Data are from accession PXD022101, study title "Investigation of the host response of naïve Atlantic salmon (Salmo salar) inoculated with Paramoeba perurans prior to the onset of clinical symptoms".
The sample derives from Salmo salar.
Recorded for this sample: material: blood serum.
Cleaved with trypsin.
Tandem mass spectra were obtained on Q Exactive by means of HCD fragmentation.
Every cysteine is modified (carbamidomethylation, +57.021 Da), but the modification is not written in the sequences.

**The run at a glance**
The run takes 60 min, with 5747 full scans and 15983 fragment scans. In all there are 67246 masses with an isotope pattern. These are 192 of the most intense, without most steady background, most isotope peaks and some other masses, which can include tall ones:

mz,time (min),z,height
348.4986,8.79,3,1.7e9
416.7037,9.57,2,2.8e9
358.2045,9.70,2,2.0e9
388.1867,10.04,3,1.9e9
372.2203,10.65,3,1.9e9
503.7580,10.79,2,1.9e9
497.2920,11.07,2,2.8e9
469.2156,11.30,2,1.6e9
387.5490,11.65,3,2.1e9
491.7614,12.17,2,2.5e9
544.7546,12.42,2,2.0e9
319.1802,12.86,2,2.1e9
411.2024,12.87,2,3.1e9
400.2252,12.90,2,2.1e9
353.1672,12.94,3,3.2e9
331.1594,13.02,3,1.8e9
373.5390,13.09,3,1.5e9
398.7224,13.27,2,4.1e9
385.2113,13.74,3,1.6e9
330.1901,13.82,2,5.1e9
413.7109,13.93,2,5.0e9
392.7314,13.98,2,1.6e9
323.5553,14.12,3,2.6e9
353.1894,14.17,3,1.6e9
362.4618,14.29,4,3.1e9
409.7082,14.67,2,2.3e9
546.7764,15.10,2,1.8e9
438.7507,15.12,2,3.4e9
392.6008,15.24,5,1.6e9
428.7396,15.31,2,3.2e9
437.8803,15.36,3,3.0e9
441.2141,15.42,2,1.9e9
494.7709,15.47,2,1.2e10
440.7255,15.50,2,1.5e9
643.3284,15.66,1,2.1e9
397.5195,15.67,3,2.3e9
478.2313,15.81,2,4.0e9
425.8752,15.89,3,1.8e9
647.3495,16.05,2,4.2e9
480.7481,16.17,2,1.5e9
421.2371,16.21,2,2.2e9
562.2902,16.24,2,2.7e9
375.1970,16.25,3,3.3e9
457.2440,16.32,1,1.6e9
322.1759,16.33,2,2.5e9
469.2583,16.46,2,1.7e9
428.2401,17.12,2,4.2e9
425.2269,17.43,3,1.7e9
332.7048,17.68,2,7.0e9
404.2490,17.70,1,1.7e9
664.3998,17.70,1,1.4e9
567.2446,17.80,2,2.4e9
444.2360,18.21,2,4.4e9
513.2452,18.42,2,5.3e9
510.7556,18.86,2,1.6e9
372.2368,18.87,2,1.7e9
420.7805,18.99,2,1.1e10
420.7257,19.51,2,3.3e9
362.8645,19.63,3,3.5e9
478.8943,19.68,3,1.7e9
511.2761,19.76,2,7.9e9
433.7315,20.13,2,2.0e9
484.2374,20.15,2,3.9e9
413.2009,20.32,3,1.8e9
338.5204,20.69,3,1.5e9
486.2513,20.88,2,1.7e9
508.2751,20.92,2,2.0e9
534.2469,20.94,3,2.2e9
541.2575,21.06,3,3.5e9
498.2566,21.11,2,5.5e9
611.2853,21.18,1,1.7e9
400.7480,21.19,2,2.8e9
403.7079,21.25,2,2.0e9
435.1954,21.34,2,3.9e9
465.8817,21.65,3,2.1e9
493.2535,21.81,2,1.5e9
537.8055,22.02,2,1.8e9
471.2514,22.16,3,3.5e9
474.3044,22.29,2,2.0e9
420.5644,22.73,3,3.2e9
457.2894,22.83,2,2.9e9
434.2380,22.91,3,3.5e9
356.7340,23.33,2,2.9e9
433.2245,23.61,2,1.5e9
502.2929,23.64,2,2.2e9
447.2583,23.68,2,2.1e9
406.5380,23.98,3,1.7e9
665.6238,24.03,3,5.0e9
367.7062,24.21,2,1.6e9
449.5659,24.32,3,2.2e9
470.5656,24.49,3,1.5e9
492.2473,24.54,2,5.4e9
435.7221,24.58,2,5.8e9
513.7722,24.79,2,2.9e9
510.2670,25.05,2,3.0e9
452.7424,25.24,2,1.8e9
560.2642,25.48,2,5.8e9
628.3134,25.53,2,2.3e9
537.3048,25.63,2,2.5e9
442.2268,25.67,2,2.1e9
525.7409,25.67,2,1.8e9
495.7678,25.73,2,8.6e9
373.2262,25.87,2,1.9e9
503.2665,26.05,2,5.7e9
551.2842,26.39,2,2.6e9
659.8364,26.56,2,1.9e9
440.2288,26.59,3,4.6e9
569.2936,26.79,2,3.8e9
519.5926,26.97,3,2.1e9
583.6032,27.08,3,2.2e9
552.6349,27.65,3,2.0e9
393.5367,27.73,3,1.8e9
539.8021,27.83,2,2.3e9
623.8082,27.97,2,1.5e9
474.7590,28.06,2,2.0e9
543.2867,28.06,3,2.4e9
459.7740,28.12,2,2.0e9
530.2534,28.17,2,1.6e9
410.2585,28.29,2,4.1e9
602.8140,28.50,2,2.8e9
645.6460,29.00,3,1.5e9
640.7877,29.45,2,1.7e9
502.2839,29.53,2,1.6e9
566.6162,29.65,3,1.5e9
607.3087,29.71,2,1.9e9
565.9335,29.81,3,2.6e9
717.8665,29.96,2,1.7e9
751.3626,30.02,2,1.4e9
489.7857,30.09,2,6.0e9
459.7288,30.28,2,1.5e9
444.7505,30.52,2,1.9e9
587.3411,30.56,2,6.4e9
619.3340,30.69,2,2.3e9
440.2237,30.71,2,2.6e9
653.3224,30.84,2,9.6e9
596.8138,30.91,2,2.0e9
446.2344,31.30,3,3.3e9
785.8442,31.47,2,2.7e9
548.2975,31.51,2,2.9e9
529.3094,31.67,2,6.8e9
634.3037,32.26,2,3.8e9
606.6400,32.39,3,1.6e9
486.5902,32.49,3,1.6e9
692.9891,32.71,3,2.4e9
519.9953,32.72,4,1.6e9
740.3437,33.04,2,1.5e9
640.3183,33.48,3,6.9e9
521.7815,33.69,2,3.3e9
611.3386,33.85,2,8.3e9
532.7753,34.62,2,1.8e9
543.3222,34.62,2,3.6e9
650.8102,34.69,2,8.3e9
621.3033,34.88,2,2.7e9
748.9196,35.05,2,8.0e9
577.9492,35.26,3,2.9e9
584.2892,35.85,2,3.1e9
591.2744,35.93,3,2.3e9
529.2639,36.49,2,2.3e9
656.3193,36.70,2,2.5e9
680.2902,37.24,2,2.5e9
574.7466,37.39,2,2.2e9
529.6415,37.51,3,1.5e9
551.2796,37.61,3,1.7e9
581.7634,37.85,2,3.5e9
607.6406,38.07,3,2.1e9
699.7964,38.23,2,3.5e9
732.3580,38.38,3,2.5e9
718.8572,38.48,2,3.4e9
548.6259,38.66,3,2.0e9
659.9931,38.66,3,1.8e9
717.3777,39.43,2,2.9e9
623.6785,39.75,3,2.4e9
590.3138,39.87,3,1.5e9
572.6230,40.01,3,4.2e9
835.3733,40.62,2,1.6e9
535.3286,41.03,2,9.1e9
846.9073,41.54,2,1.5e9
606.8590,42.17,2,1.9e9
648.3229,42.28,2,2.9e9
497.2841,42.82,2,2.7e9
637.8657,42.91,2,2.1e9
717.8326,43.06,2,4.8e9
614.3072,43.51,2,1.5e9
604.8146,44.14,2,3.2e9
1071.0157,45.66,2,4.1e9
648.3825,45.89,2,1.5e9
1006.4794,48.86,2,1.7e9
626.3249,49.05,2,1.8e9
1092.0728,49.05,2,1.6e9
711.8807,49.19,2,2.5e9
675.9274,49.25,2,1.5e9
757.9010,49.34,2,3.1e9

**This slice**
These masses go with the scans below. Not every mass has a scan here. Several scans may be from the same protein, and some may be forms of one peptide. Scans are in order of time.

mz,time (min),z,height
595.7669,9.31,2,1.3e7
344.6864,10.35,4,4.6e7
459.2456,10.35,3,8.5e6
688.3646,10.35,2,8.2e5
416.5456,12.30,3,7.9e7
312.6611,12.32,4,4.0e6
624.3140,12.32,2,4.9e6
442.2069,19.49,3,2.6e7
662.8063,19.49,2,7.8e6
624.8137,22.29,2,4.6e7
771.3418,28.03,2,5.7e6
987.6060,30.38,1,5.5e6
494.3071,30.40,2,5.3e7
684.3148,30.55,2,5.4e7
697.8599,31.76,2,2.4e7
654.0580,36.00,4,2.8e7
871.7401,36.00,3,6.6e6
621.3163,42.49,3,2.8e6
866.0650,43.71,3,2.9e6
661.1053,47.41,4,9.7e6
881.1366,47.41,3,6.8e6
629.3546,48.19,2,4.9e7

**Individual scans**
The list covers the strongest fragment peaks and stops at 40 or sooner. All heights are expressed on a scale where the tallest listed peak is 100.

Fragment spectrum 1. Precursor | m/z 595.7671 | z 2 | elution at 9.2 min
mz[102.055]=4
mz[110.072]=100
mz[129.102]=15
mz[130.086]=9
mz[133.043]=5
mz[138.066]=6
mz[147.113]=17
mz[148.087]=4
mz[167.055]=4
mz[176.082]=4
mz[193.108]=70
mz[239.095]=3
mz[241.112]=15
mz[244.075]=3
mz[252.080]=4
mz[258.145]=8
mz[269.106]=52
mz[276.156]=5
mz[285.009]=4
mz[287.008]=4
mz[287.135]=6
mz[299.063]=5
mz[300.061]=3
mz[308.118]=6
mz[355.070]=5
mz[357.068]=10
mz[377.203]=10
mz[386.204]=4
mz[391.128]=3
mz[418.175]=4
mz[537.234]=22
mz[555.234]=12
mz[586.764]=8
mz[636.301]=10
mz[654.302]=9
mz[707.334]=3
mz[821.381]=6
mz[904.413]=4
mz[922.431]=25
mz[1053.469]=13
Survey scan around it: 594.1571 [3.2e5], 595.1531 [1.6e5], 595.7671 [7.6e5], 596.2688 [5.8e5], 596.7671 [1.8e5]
Fragment annotation: y1 147.11, y2 276.16, y3 377.20, y4 537.23, y5 636.30, y6 707.33, y7 821.38, y8 922.43, y9 1053.47, b2 269.11, b5 555.23, b6 654.30, y1-H2O 129.10, y1-NH3 130.09, y2-H2O 258.15, y8-H2O 904.41, a2 241.11, parent-H2O(2+) 586.76, internal TNA 287.14, internal TNAV 386.20, internal CTE 391.13, internal MTNA 418.18, imm E 102.06, imm H 110.07, imm C(cam) 133.04
Candidate peptides:
- HMTNAVCTEK 99%
Source protein: Apolipoprotein B-100 (apoba, A0A1S3SQ44)

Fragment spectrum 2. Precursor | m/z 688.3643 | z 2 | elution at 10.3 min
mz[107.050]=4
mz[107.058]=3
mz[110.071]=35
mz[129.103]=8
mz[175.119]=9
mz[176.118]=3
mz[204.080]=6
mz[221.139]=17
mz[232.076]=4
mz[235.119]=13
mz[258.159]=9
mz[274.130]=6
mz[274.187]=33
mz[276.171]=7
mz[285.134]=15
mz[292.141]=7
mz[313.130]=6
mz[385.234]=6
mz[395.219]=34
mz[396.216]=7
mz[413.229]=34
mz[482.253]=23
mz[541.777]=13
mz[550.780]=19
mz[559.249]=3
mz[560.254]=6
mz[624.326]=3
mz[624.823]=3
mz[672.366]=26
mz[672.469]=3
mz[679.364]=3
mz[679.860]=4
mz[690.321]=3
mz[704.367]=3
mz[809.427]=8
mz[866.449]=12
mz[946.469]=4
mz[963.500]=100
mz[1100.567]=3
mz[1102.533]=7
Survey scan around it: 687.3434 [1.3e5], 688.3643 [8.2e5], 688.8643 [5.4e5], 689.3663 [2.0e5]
Fragment annotation: y1 175.12, y2 274.19, y6 672.37, y7 809.43, y8 866.45, y9 963.50, y9(2+) 482.25, y10 1100.57, y10(2+) 550.78, b2 276.17, b3 413.23, b6 704.37, b10 1102.53, y7-H2O(2+) 396.22, y9-NH3 946.47, y10-H2O(2+) 541.78, b2-H2O 258.16, b3-H2O 395.22, a3 385.23, parent-H2O(2+) 679.36, parent-NH3(2+) 679.86, internal HP 235.12, internal FH 285.13, internal HPG 292.14, imm H 110.07
Candidate peptides:
- KFHPGHPTAEVR 99%
Source protein: Apolipoprotein B-100 (apoba, A0A1S3SQ44)

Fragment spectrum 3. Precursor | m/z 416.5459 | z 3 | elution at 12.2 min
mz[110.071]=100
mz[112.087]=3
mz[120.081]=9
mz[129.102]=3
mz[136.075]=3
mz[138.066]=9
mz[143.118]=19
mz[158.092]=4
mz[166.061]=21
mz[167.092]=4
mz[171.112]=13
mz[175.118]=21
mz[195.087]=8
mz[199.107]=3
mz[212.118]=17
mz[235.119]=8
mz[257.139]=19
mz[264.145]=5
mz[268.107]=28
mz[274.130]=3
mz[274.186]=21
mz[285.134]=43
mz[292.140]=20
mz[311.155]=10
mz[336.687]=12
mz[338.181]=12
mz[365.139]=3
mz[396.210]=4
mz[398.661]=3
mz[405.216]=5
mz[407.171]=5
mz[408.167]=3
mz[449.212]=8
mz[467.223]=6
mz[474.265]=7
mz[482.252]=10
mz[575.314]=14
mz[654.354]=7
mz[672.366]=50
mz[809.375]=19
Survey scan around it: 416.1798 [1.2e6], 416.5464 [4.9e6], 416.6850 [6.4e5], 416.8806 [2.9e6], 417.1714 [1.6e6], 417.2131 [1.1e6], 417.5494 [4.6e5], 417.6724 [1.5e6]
Compared with scan 2, the neutral mass is about 128.10 Da lighter. The peaks in common include scan 2's y1, y2, y6 and y9(2+). Shifted by that mass: scan 2's b3 to 285.13 (b2 here).
Fragment annotation: y1 175.12, y2 274.19, y4 474.27, y5 575.31, y6 672.37, y6(2+) 336.69, y7(2+) 405.22, y9(2+) 482.25, b2 285.13, y1-NH3 158.09, y6-H2O 654.35, y7-H2O(2+) 396.21, a2 257.14, internal GH-CO 167.09, internal PT-CO 171.11, internal GH 195.09, internal PT 199.11, internal HP 235.12, internal HPG 292.14, imm H 110.07, imm R-NH3 112.09, imm F 120.08
Candidate peptides:
- FHPGHPTAEVR 99%
Source protein: Apolipoprotein B-100 (apoba, A0A1S3SQ44)

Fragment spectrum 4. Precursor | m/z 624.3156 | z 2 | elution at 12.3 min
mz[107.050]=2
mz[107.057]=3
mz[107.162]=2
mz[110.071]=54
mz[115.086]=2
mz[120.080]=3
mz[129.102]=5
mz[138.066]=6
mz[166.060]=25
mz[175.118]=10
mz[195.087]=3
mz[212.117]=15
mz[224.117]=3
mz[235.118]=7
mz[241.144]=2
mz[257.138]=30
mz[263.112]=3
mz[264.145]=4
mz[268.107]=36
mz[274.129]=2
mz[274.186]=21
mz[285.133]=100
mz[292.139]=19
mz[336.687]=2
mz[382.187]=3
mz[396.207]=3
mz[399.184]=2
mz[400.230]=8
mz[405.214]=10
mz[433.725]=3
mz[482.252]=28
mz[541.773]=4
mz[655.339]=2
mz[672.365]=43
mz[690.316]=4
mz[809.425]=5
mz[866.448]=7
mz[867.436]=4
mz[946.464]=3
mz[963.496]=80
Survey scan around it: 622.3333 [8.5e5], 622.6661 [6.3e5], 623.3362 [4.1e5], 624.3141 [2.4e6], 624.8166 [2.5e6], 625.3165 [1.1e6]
The same neutral mass as scan 3, in a different charge state and at about the same time. The peaks in common include that scan's b2, y1, y2, y6, y6(2+), y7(2+) and y9(2+).
Fragment annotation: y1 175.12, y2 274.19, y6 672.37, y6(2+) 336.69, y7 809.43, y7(2+) 405.21, y8 866.45, y8(2+) 433.73, y9 963.50, y9(2+) 482.25, b2 285.13, b3 382.19, y6-NH3 655.34, y7-H2O(2+) 396.21, y9-NH3 946.46, y10-H2O(2+) 541.77, a2 257.14, internal GH 195.09, internal HP 235.12, internal HPG 292.14, internal PTAE 399.18, imm H 110.07, imm F 120.08
Candidate peptides:
- FHPGHPTAEVR 99%
Source protein: Apolipoprotein B-100 (apoba, A0A1S3SQ44)

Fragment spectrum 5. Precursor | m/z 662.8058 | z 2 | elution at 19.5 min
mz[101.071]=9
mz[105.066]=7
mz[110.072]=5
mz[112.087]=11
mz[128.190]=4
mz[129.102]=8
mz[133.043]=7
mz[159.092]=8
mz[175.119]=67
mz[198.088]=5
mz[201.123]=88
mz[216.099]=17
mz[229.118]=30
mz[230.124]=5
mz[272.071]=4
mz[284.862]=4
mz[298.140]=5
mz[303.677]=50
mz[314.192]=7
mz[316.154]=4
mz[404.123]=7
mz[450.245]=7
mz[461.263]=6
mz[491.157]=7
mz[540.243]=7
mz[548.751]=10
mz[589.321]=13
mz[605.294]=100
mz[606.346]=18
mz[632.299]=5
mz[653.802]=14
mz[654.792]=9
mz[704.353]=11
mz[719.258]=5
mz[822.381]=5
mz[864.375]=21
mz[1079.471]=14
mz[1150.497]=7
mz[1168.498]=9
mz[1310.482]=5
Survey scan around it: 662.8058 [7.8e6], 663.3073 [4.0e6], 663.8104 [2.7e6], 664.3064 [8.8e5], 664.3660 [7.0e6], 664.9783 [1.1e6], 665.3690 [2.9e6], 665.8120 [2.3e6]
Fragment annotation: y1 175.12, y4 606.35, y8(2+) 548.75, y9(2+) 605.29, b2 229.12, b3 316.15, b6 719.26, b9 1150.50, y2-NH3 314.19, y3-NH3 461.26, y4-NH3 589.32, y5-NH3 704.35, y6-NH3 864.38, y8-NH3 1079.47, y8-NH3(2+) 540.24, b3-H2O 298.14, a2 201.12, parent-H2O(2+) 653.80, internal SQ-H2O 198.09, internal SQ 216.10, internal QCD 404.12, internal SQCD 491.16, imm Q 101.07, imm R-NH3 112.09, imm C(cam) 133.04
Candidate peptides:
- DLSQCDQFRR 98%
Source protein: Apolipoprotein B-100 (apoba, A0A1S3SQ44)

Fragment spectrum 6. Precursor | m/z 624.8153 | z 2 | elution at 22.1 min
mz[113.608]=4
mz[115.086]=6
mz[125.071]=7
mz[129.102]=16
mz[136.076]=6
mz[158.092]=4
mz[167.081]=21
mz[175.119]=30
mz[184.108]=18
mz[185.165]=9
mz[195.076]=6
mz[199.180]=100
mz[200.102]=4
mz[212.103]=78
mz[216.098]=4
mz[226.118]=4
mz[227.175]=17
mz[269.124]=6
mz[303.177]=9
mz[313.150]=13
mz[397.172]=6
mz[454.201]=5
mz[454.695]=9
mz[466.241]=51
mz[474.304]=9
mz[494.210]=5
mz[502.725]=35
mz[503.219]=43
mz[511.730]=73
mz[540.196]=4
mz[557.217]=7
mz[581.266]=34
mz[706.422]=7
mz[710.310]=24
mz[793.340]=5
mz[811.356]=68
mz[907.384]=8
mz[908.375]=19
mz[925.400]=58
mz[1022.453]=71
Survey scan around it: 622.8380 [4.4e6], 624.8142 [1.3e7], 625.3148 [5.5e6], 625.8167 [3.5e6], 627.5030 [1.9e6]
Fragment annotation: y1 175.12, y2 303.18, y3 466.24, y4 581.27, y5 710.31, y6 811.36, y7 925.40, y8 1022.45, y8(2+) 511.73, b2 227.18, y1-NH3 158.09, y6-H2O 793.34, y7-H2O 907.38, y7-NH3 908.38, y7-H2O(2+) 454.20, y7-NH3(2+) 454.70, y8-H2O(2+) 502.73, y8-NH3(2+) 503.22, a2 199.18, internal PN-CO 184.11, internal PN 212.10, internal NT 216.10, internal PNT 313.15, internal PNTED 557.22, imm Y 136.08
Candidate peptides:
- LIPNTEDYQR 99%
Source protein: Apolipoprotein B-100 (apoba, A0A1S3SQ44)

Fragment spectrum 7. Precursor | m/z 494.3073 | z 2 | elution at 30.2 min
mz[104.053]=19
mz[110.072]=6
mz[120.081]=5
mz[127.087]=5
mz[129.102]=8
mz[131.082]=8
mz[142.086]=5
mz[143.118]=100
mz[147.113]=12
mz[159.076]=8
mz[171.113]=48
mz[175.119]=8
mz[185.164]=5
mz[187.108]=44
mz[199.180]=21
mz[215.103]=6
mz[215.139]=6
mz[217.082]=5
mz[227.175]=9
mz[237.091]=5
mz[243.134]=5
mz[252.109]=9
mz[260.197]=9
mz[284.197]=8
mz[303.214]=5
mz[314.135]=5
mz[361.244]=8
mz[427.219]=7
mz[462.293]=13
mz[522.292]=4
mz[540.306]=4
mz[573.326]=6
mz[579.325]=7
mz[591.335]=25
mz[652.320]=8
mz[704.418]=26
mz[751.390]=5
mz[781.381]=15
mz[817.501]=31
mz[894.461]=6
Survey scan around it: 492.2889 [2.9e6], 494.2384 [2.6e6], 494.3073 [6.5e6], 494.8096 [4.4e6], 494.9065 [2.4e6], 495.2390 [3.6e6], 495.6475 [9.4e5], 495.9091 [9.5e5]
Fragment annotation: y1 147.11, y2 260.20, y3 361.24, y4 462.29, y5 591.34, y6 704.42, y7 817.50, b2 171.11, b3 284.20, y1-H2O 129.10, y5-H2O 573.33, a2 143.12, internal LL-CO 199.18, internal TL 215.14, internal LL 227.18, internal LE 243.13
Candidate peptides:
- AVLLETTLK 99%
Source protein: Apolipoprotein B-100 (apoba, A0A1S3SQ44)

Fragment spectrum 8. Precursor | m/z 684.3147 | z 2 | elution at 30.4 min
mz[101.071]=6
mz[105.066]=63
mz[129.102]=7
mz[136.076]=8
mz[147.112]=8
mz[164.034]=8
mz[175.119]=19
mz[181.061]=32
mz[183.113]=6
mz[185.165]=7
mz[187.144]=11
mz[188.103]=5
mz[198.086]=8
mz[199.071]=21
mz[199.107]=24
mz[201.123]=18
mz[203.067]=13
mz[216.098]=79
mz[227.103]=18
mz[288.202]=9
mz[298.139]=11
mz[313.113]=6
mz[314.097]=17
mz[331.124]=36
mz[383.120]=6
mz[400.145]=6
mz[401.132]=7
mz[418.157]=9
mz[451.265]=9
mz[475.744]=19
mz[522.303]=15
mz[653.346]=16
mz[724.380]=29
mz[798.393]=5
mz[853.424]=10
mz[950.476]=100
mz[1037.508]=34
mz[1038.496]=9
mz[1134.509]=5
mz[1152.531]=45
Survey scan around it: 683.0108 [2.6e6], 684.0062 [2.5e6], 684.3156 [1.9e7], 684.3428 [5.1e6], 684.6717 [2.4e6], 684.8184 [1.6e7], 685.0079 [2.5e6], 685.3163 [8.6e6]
Fragment annotation: y1 175.12, y2 288.20, y3 451.27, y4 522.30, y5 653.35, y6 724.38, y7 853.42, y8 950.48, y8(2+) 475.74, y9 1037.51, y10 1152.53, b2 216.10, b3 331.12, b4 418.16, b2-H2O 198.09, b2-NH3 199.07, b3-H2O 313.11, b3-NH3 314.10, b4-H2O 400.15, b4-NH3 401.13, a2 188.10, internal PE-CO 199.11, internal DS 203.07, internal PE 227.10, internal PEA 298.14, imm Q 101.07, imm Y 136.08
Candidate peptides:
- SQDSPEAMAYLR 99%
Source protein: Apolipoprotein B-100 (apoba, A0A1S3SQ44)

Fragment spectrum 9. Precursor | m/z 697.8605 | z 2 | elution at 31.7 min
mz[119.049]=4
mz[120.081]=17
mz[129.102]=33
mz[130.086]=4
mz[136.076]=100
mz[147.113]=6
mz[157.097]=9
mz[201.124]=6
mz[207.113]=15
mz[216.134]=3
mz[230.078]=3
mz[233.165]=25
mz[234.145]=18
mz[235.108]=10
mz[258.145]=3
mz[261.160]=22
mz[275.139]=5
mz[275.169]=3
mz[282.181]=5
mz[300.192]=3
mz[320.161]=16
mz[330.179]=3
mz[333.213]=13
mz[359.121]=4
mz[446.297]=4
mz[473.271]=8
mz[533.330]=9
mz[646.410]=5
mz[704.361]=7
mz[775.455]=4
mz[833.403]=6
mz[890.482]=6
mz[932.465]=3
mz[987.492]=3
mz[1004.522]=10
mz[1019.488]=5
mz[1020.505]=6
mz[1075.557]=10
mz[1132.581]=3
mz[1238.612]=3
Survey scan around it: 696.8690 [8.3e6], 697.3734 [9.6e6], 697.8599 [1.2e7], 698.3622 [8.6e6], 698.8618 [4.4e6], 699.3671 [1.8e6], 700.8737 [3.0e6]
Fragment annotation: y1 147.11, y2 234.15, y3 333.21, y4 446.30, y5 533.33, y6 646.41, y7 775.46, y8 890.48, y9 1004.52, y10 1075.56, y11 1238.61, b2 157.10, b3 320.16, y1-NH3 130.09, y2-H2O 216.13, y9-NH3 987.49, a2 129.10, internal LS 201.12, internal YA-CO 207.11, internal ND 230.08, internal YA 235.11, internal SIV-H2O 282.18, internal SIV 300.19, internal NDE 359.12, imm Y 136.08
Candidate peptides:
- GVYANDELSIVSK 99%
Source protein: Apolipoprotein B-100 (apoba, A0A1S3SQ44)
Probable co-eluting peptide: LFLSVEGSSPTQK (2+), giving b2 261.16, y2 275.17, y4 473.27, y7 704.36, y8 833.40, y9 932.47, y11 1132.58

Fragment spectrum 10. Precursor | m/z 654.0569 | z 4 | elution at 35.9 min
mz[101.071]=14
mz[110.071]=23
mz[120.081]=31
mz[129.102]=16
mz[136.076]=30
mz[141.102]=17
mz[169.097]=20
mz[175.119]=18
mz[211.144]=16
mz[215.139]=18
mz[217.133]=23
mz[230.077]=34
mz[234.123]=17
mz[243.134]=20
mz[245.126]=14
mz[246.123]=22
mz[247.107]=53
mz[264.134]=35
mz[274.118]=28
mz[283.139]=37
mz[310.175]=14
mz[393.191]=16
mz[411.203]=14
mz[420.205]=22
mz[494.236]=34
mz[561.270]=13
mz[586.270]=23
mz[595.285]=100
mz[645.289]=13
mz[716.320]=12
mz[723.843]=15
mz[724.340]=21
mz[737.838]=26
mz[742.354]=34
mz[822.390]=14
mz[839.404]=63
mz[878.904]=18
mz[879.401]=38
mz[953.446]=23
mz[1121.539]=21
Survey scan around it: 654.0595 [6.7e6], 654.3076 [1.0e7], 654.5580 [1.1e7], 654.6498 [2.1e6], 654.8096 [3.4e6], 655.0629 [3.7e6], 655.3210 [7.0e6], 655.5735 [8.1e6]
Fragment annotation: y1 175.12, y3 393.19, y4 494.24, y5 595.29, y6 742.35, y7 839.40, y7(2+) 420.21, y8 953.45, y10 1121.54, y10(2+) 561.27, y2-NH3 245.13, y6-H2O 724.34, y7-NH3 822.39, y7-H2O(2+) 411.20, b2-H2O 274.12, b5-H2O 645.29, b6-H2O 716.32, b12-H2O(2+) 737.84, b15-H2O(2+) 878.90, b15-NH3(2+) 879.40, a1 101.07, a2 264.13, internal PA-CO 141.10, internal PA 169.10, internal IE-CO 215.14, internal IE 243.13, internal PAN 283.14, imm H 110.07, imm F 120.08, imm Y 136.08
Candidate peptides:
- QYIEEALQDHQHPANPFTTMSR 90%
Source protein: Apolipoprotein B-100 (apoba, A0A1S3SQ44)

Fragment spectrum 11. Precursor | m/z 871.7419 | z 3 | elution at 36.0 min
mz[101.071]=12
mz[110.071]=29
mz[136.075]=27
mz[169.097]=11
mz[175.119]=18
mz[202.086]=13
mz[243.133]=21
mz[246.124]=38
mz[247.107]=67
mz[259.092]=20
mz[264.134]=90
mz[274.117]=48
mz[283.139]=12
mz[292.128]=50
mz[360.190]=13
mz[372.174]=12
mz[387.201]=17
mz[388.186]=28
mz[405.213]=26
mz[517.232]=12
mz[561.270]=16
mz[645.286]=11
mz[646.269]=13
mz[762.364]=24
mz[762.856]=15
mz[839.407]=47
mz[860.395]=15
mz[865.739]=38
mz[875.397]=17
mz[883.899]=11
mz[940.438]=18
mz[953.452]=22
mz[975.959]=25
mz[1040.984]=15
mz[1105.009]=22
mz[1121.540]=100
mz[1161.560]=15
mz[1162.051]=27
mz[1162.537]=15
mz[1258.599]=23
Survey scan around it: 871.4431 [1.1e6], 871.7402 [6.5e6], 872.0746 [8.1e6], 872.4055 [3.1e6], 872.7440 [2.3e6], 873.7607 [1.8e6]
The same neutral mass as scan 10, at another charge and at about the same time. Recurring here: that scan's y1, y7, y8, y10 and y10(2+).
Fragment annotation: y1 175.12, y7 839.41, y8 953.45, y10 1121.54, y10(2+) 561.27, y11 1258.60, y13(2+) 762.36, y15(2+) 883.90, y16(2+) 940.44, y17(2+) 975.96, y19(2+) 1105.01, y20(2+) 1161.56, b2 292.13, b3 405.21, y15-NH3(2+) 875.40, b2-H2O 274.12, b3-H2O 387.20, b3-NH3 388.19, b4-NH3 517.23, b5-H2O 645.29, b5-NH3 646.27, a1 101.07, a2 264.13, parent-H2O(3+) 865.74, internal PA 169.10, internal IE 243.13, internal EE 259.09, internal PAN 283.14, internal IEE 372.17, imm H 110.07, imm Y 136.08
Candidate peptides:
- QYIEEALQDHQHPANPFTTMSR 99%
Source protein: Apolipoprotein B-100 (apoba, A0A1S3SQ44)

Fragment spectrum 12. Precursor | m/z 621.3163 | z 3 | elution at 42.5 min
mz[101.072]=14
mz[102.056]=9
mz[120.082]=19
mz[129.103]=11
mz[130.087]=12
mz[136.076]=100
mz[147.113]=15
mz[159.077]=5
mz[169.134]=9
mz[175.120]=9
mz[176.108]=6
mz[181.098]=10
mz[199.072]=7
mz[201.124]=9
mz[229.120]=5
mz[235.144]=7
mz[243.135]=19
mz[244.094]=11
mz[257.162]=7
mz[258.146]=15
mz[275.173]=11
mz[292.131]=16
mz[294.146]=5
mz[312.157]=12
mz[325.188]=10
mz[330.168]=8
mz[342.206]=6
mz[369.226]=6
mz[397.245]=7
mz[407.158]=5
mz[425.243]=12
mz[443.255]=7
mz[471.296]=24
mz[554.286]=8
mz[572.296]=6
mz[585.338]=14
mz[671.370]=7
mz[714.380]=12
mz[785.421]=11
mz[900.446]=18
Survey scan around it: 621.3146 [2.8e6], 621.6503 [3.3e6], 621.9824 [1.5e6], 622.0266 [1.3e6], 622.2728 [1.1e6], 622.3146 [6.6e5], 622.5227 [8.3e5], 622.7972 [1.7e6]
Fragment annotation: y1 147.11, y2 275.17, y4 471.30, y5 585.34, y6 714.38, y7 785.42, y8 900.45, b3 330.17, b4 443.26, b5 572.30, b6 671.37, y1-H2O 129.10, y1-NH3 130.09, y2-H2O 257.16, y2-NH3 258.15, b2-H2O 199.07, b3-H2O 312.16, b4-H2O 425.24, b5-H2O 554.29, a1 102.06, internal SL 201.12, internal EV 229.12, internal LE 243.14, internal QD 244.09, internal YQ 292.13, internal PVQ 325.19, internal LEV 342.21, internal YQD 407.16, imm Q 101.07, imm Y 136.08
Candidate peptides:
- ESLLEVYQDAENPVQK 90%
Source protein: Apolipoprotein B-100 (apoba, A0A1S3SQ44)

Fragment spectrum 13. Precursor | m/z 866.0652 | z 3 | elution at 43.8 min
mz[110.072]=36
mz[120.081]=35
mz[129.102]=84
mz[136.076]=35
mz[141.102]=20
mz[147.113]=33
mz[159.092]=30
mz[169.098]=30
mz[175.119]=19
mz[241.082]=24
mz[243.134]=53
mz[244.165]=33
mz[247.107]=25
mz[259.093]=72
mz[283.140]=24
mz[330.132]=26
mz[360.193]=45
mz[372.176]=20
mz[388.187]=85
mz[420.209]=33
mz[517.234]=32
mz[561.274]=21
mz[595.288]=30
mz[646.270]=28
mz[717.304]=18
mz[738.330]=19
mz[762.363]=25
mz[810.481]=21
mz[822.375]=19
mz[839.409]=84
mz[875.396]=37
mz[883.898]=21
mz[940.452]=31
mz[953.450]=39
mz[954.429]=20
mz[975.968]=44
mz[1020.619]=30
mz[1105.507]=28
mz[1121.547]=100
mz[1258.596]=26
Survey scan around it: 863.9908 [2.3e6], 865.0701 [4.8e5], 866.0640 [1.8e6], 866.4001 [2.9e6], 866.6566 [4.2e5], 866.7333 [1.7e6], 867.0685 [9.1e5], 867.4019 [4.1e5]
Relative to scan 10, this peptide measures about 17.02 Da lighter. Recurring here: that scan's y1, y5, y7, y7(2+), y8, y10 and y10(2+).
Fragment annotation: y1 175.12, y5 595.29, y7 839.41, y7(2+) 420.21, y8 953.45, y10 1121.55, y10(2+) 561.27, y11 1258.60, y13(2+) 762.36, y15(2+) 883.90, y16(2+) 940.45, y17(2+) 975.97, b3 388.19, b4 517.23, b5 646.27, b6 717.30, b12(2+) 738.33, b14(2+) 822.38, y15-NH3(2+) 875.40, a2 247.11, a3 360.19, internal PA-CO 141.10, internal PA 169.10, internal EE-H2O 241.08, internal IE 243.13, internal EE 259.09, internal PAN 283.14, internal EEA 330.13, internal IEE 372.18, imm H 110.07, imm F 120.08, imm Y 136.08
Candidate peptides:
- [Gln->pyro-Glu]-QYIEEALQDHQHPANPFTTMSR 99%
Source protein: Apolipoprotein B-100 (apoba, A0A1S3SQ44)

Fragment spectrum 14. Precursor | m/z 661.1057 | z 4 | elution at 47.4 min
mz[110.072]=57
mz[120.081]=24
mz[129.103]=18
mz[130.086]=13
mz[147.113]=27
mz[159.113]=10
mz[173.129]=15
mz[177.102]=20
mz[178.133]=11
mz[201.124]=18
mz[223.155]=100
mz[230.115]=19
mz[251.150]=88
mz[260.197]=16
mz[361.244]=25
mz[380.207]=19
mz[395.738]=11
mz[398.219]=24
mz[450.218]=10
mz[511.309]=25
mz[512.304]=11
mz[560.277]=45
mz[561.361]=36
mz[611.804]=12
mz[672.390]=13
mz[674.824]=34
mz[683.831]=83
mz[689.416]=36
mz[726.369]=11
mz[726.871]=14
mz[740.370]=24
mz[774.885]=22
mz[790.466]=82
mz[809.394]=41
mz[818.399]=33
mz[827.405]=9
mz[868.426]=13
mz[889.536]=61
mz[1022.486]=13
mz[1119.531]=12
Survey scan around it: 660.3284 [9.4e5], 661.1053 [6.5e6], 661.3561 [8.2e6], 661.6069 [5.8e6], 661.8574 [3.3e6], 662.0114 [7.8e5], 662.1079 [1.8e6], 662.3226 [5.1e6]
Fragment annotation: y1 147.11, y2 260.20, y3 361.24, y5 561.36, y6 689.42, y7 790.47, y7(2+) 395.74, y8 889.54, b2 251.15, b3 398.22, b10(2+) 611.80, b12(2+) 683.83, b13(2+) 740.37, b15(2+) 827.41, y1-H2O 129.10, y1-NH3 130.09, y6-NH3 672.39, b3-H2O 380.21, b12-H2O(2+) 674.82, b14-H2O(2+) 774.89, b15-H2O(2+) 818.40, b16-NH3(2+) 868.43, a2 223.16, internal IS-CO 173.13, internal IS 201.12, internal TQ 230.12, imm H 110.07, imm F 120.08
Candidate peptides:
- HIFLPFSHENSGISSVVTQSLTLK 99%
Source protein: Apolipoprotein B-100 (apoba, A0A1S3SQ44)

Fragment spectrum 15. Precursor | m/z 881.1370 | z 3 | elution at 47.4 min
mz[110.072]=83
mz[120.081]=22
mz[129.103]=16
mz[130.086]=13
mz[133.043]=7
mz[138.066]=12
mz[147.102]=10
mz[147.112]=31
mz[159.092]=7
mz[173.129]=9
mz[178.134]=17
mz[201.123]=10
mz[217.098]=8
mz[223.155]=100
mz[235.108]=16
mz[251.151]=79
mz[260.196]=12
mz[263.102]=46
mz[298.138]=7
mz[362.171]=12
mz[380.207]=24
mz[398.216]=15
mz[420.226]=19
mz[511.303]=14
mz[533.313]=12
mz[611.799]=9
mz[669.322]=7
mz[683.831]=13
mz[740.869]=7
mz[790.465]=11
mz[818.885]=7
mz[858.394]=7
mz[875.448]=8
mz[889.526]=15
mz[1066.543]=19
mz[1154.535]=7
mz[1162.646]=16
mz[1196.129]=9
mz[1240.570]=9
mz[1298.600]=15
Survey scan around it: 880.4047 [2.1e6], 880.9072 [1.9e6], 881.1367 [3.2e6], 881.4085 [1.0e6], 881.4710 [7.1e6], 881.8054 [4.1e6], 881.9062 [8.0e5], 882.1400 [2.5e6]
Same neutral mass as scan 14, in a different charge state and at about the same time. The peaks in common include that scan's b2, b3, b10(2+), b12(2+), y1, y2, y7 and y8.
Fragment annotation: y1 147.11, y2 260.20, y7 790.47, y8 889.53, y11 1162.65, y22(2+) 1196.13, b2 251.15, b3 398.22, b4 511.30, b10(2+) 611.80, b12(2+) 683.83, y1-H2O 129.10, y1-NH3 130.09, b3-H2O 380.21, b15-NH3(2+) 818.89, a2 223.16, parent-NH3(3+) 875.45, internal IS-CO 173.13, internal IS 201.12, internal FS-H2O 217.10, internal FS 235.11, imm H 110.07, imm F 120.08
Candidate peptides:
- HIFLPFSHENSGISSVVTQSLTLK 90%
Source protein: Apolipoprotein B-100 (apoba, A0A1S3SQ44)
Probable co-eluting peptide: FDVTGSCSMELLCIK (2+), giving b2 263.10, b3 362.17, y3 420.23, y4 533.31, y10 1240.57

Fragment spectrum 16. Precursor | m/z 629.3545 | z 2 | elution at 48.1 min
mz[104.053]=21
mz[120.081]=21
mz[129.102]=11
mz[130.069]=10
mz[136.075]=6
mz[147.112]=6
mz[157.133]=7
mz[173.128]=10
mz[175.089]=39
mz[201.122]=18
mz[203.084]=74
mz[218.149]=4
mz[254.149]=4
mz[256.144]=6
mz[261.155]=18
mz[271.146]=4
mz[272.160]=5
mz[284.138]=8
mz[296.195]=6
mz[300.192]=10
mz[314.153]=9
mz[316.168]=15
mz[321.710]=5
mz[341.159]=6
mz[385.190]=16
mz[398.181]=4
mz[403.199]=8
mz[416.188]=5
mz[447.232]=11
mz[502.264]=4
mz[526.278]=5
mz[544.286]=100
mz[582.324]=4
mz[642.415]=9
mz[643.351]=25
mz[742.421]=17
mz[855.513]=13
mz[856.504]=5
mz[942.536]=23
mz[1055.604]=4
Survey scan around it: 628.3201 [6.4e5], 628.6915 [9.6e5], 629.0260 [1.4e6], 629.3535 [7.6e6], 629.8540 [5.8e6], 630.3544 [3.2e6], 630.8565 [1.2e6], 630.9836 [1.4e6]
Fragment annotation: y1 147.11, y3 261.16, y4 447.23, y5 544.29, y6 643.35, y7 742.42, y8 855.51, y9 942.54, b2 203.08, b3 316.17, b4 403.20, y1-H2O 129.10, b4-H2O 385.19, a2 175.09, internal IS-CO 173.13, internal IS 201.12, internal AIS-H2O 254.15, internal PW-CO 256.14, internal AIS 272.16, internal PW 284.14, internal VVP 296.20, internal SLV 300.19, internal PWG 341.16, internal PWGG 398.18, imm M 104.05
Candidate peptides:
- MAISLVVPWGGK 99%
Source protein: Apolipoprotein B-100 (apoba, A0A1S3SQ44)

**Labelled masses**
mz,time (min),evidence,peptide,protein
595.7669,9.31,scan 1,HMTNAVCTEK,apoba
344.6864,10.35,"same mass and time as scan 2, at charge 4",KFHPGHPTAEVR,apoba
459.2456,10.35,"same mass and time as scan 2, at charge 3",KFHPGHPTAEVR,apoba
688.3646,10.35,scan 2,KFHPGHPTAEVR,apoba
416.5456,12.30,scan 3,FHPGHPTAEVR,apoba
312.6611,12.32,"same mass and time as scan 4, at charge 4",FHPGHPTAEVR,apoba
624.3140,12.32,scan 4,FHPGHPTAEVR,apoba
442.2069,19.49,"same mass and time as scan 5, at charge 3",DLSQCDQFRR,apoba
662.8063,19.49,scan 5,DLSQCDQFRR,apoba
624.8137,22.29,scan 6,LIPNTEDYQR,apoba
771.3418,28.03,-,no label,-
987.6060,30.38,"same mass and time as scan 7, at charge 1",AVLLETTLK,apoba
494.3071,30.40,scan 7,AVLLETTLK,apoba
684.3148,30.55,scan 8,SQDSPEAMAYLR,apoba
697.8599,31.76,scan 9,GVYANDELSIVSK,apoba
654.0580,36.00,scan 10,QYIEEALQDHQHPANPFTTMSR,apoba
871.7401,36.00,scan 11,QYIEEALQDHQHPANPFTTMSR,apoba
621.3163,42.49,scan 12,ESLLEVYQDAENPVQK,apoba
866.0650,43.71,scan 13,[Gln->pyro-Glu]-QYIEEALQDHQHPANPFTTMSR,apoba
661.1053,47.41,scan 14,HIFLPFSHENSGISSVVTQSLTLK,apoba
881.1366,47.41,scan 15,HIFLPFSHENSGISSVVTQSLTLK,apoba
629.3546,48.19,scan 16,MAISLVVPWGGK,apoba

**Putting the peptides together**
- Scans 1, 2, 3, 4, 5, 6, 7, 8, 9, 10, 11, 12, 13, 14, 15 and 16: 12 peptides of Apolipoprotein B-100 (apoba, A0A1S3SQ44). These scans cover residues 196-205, 243-276, 439-450, 529-544, 600-621, 647-655, 747-758, 1170-1179, 1255-1266 and 1496-1508 of its 4369 residues.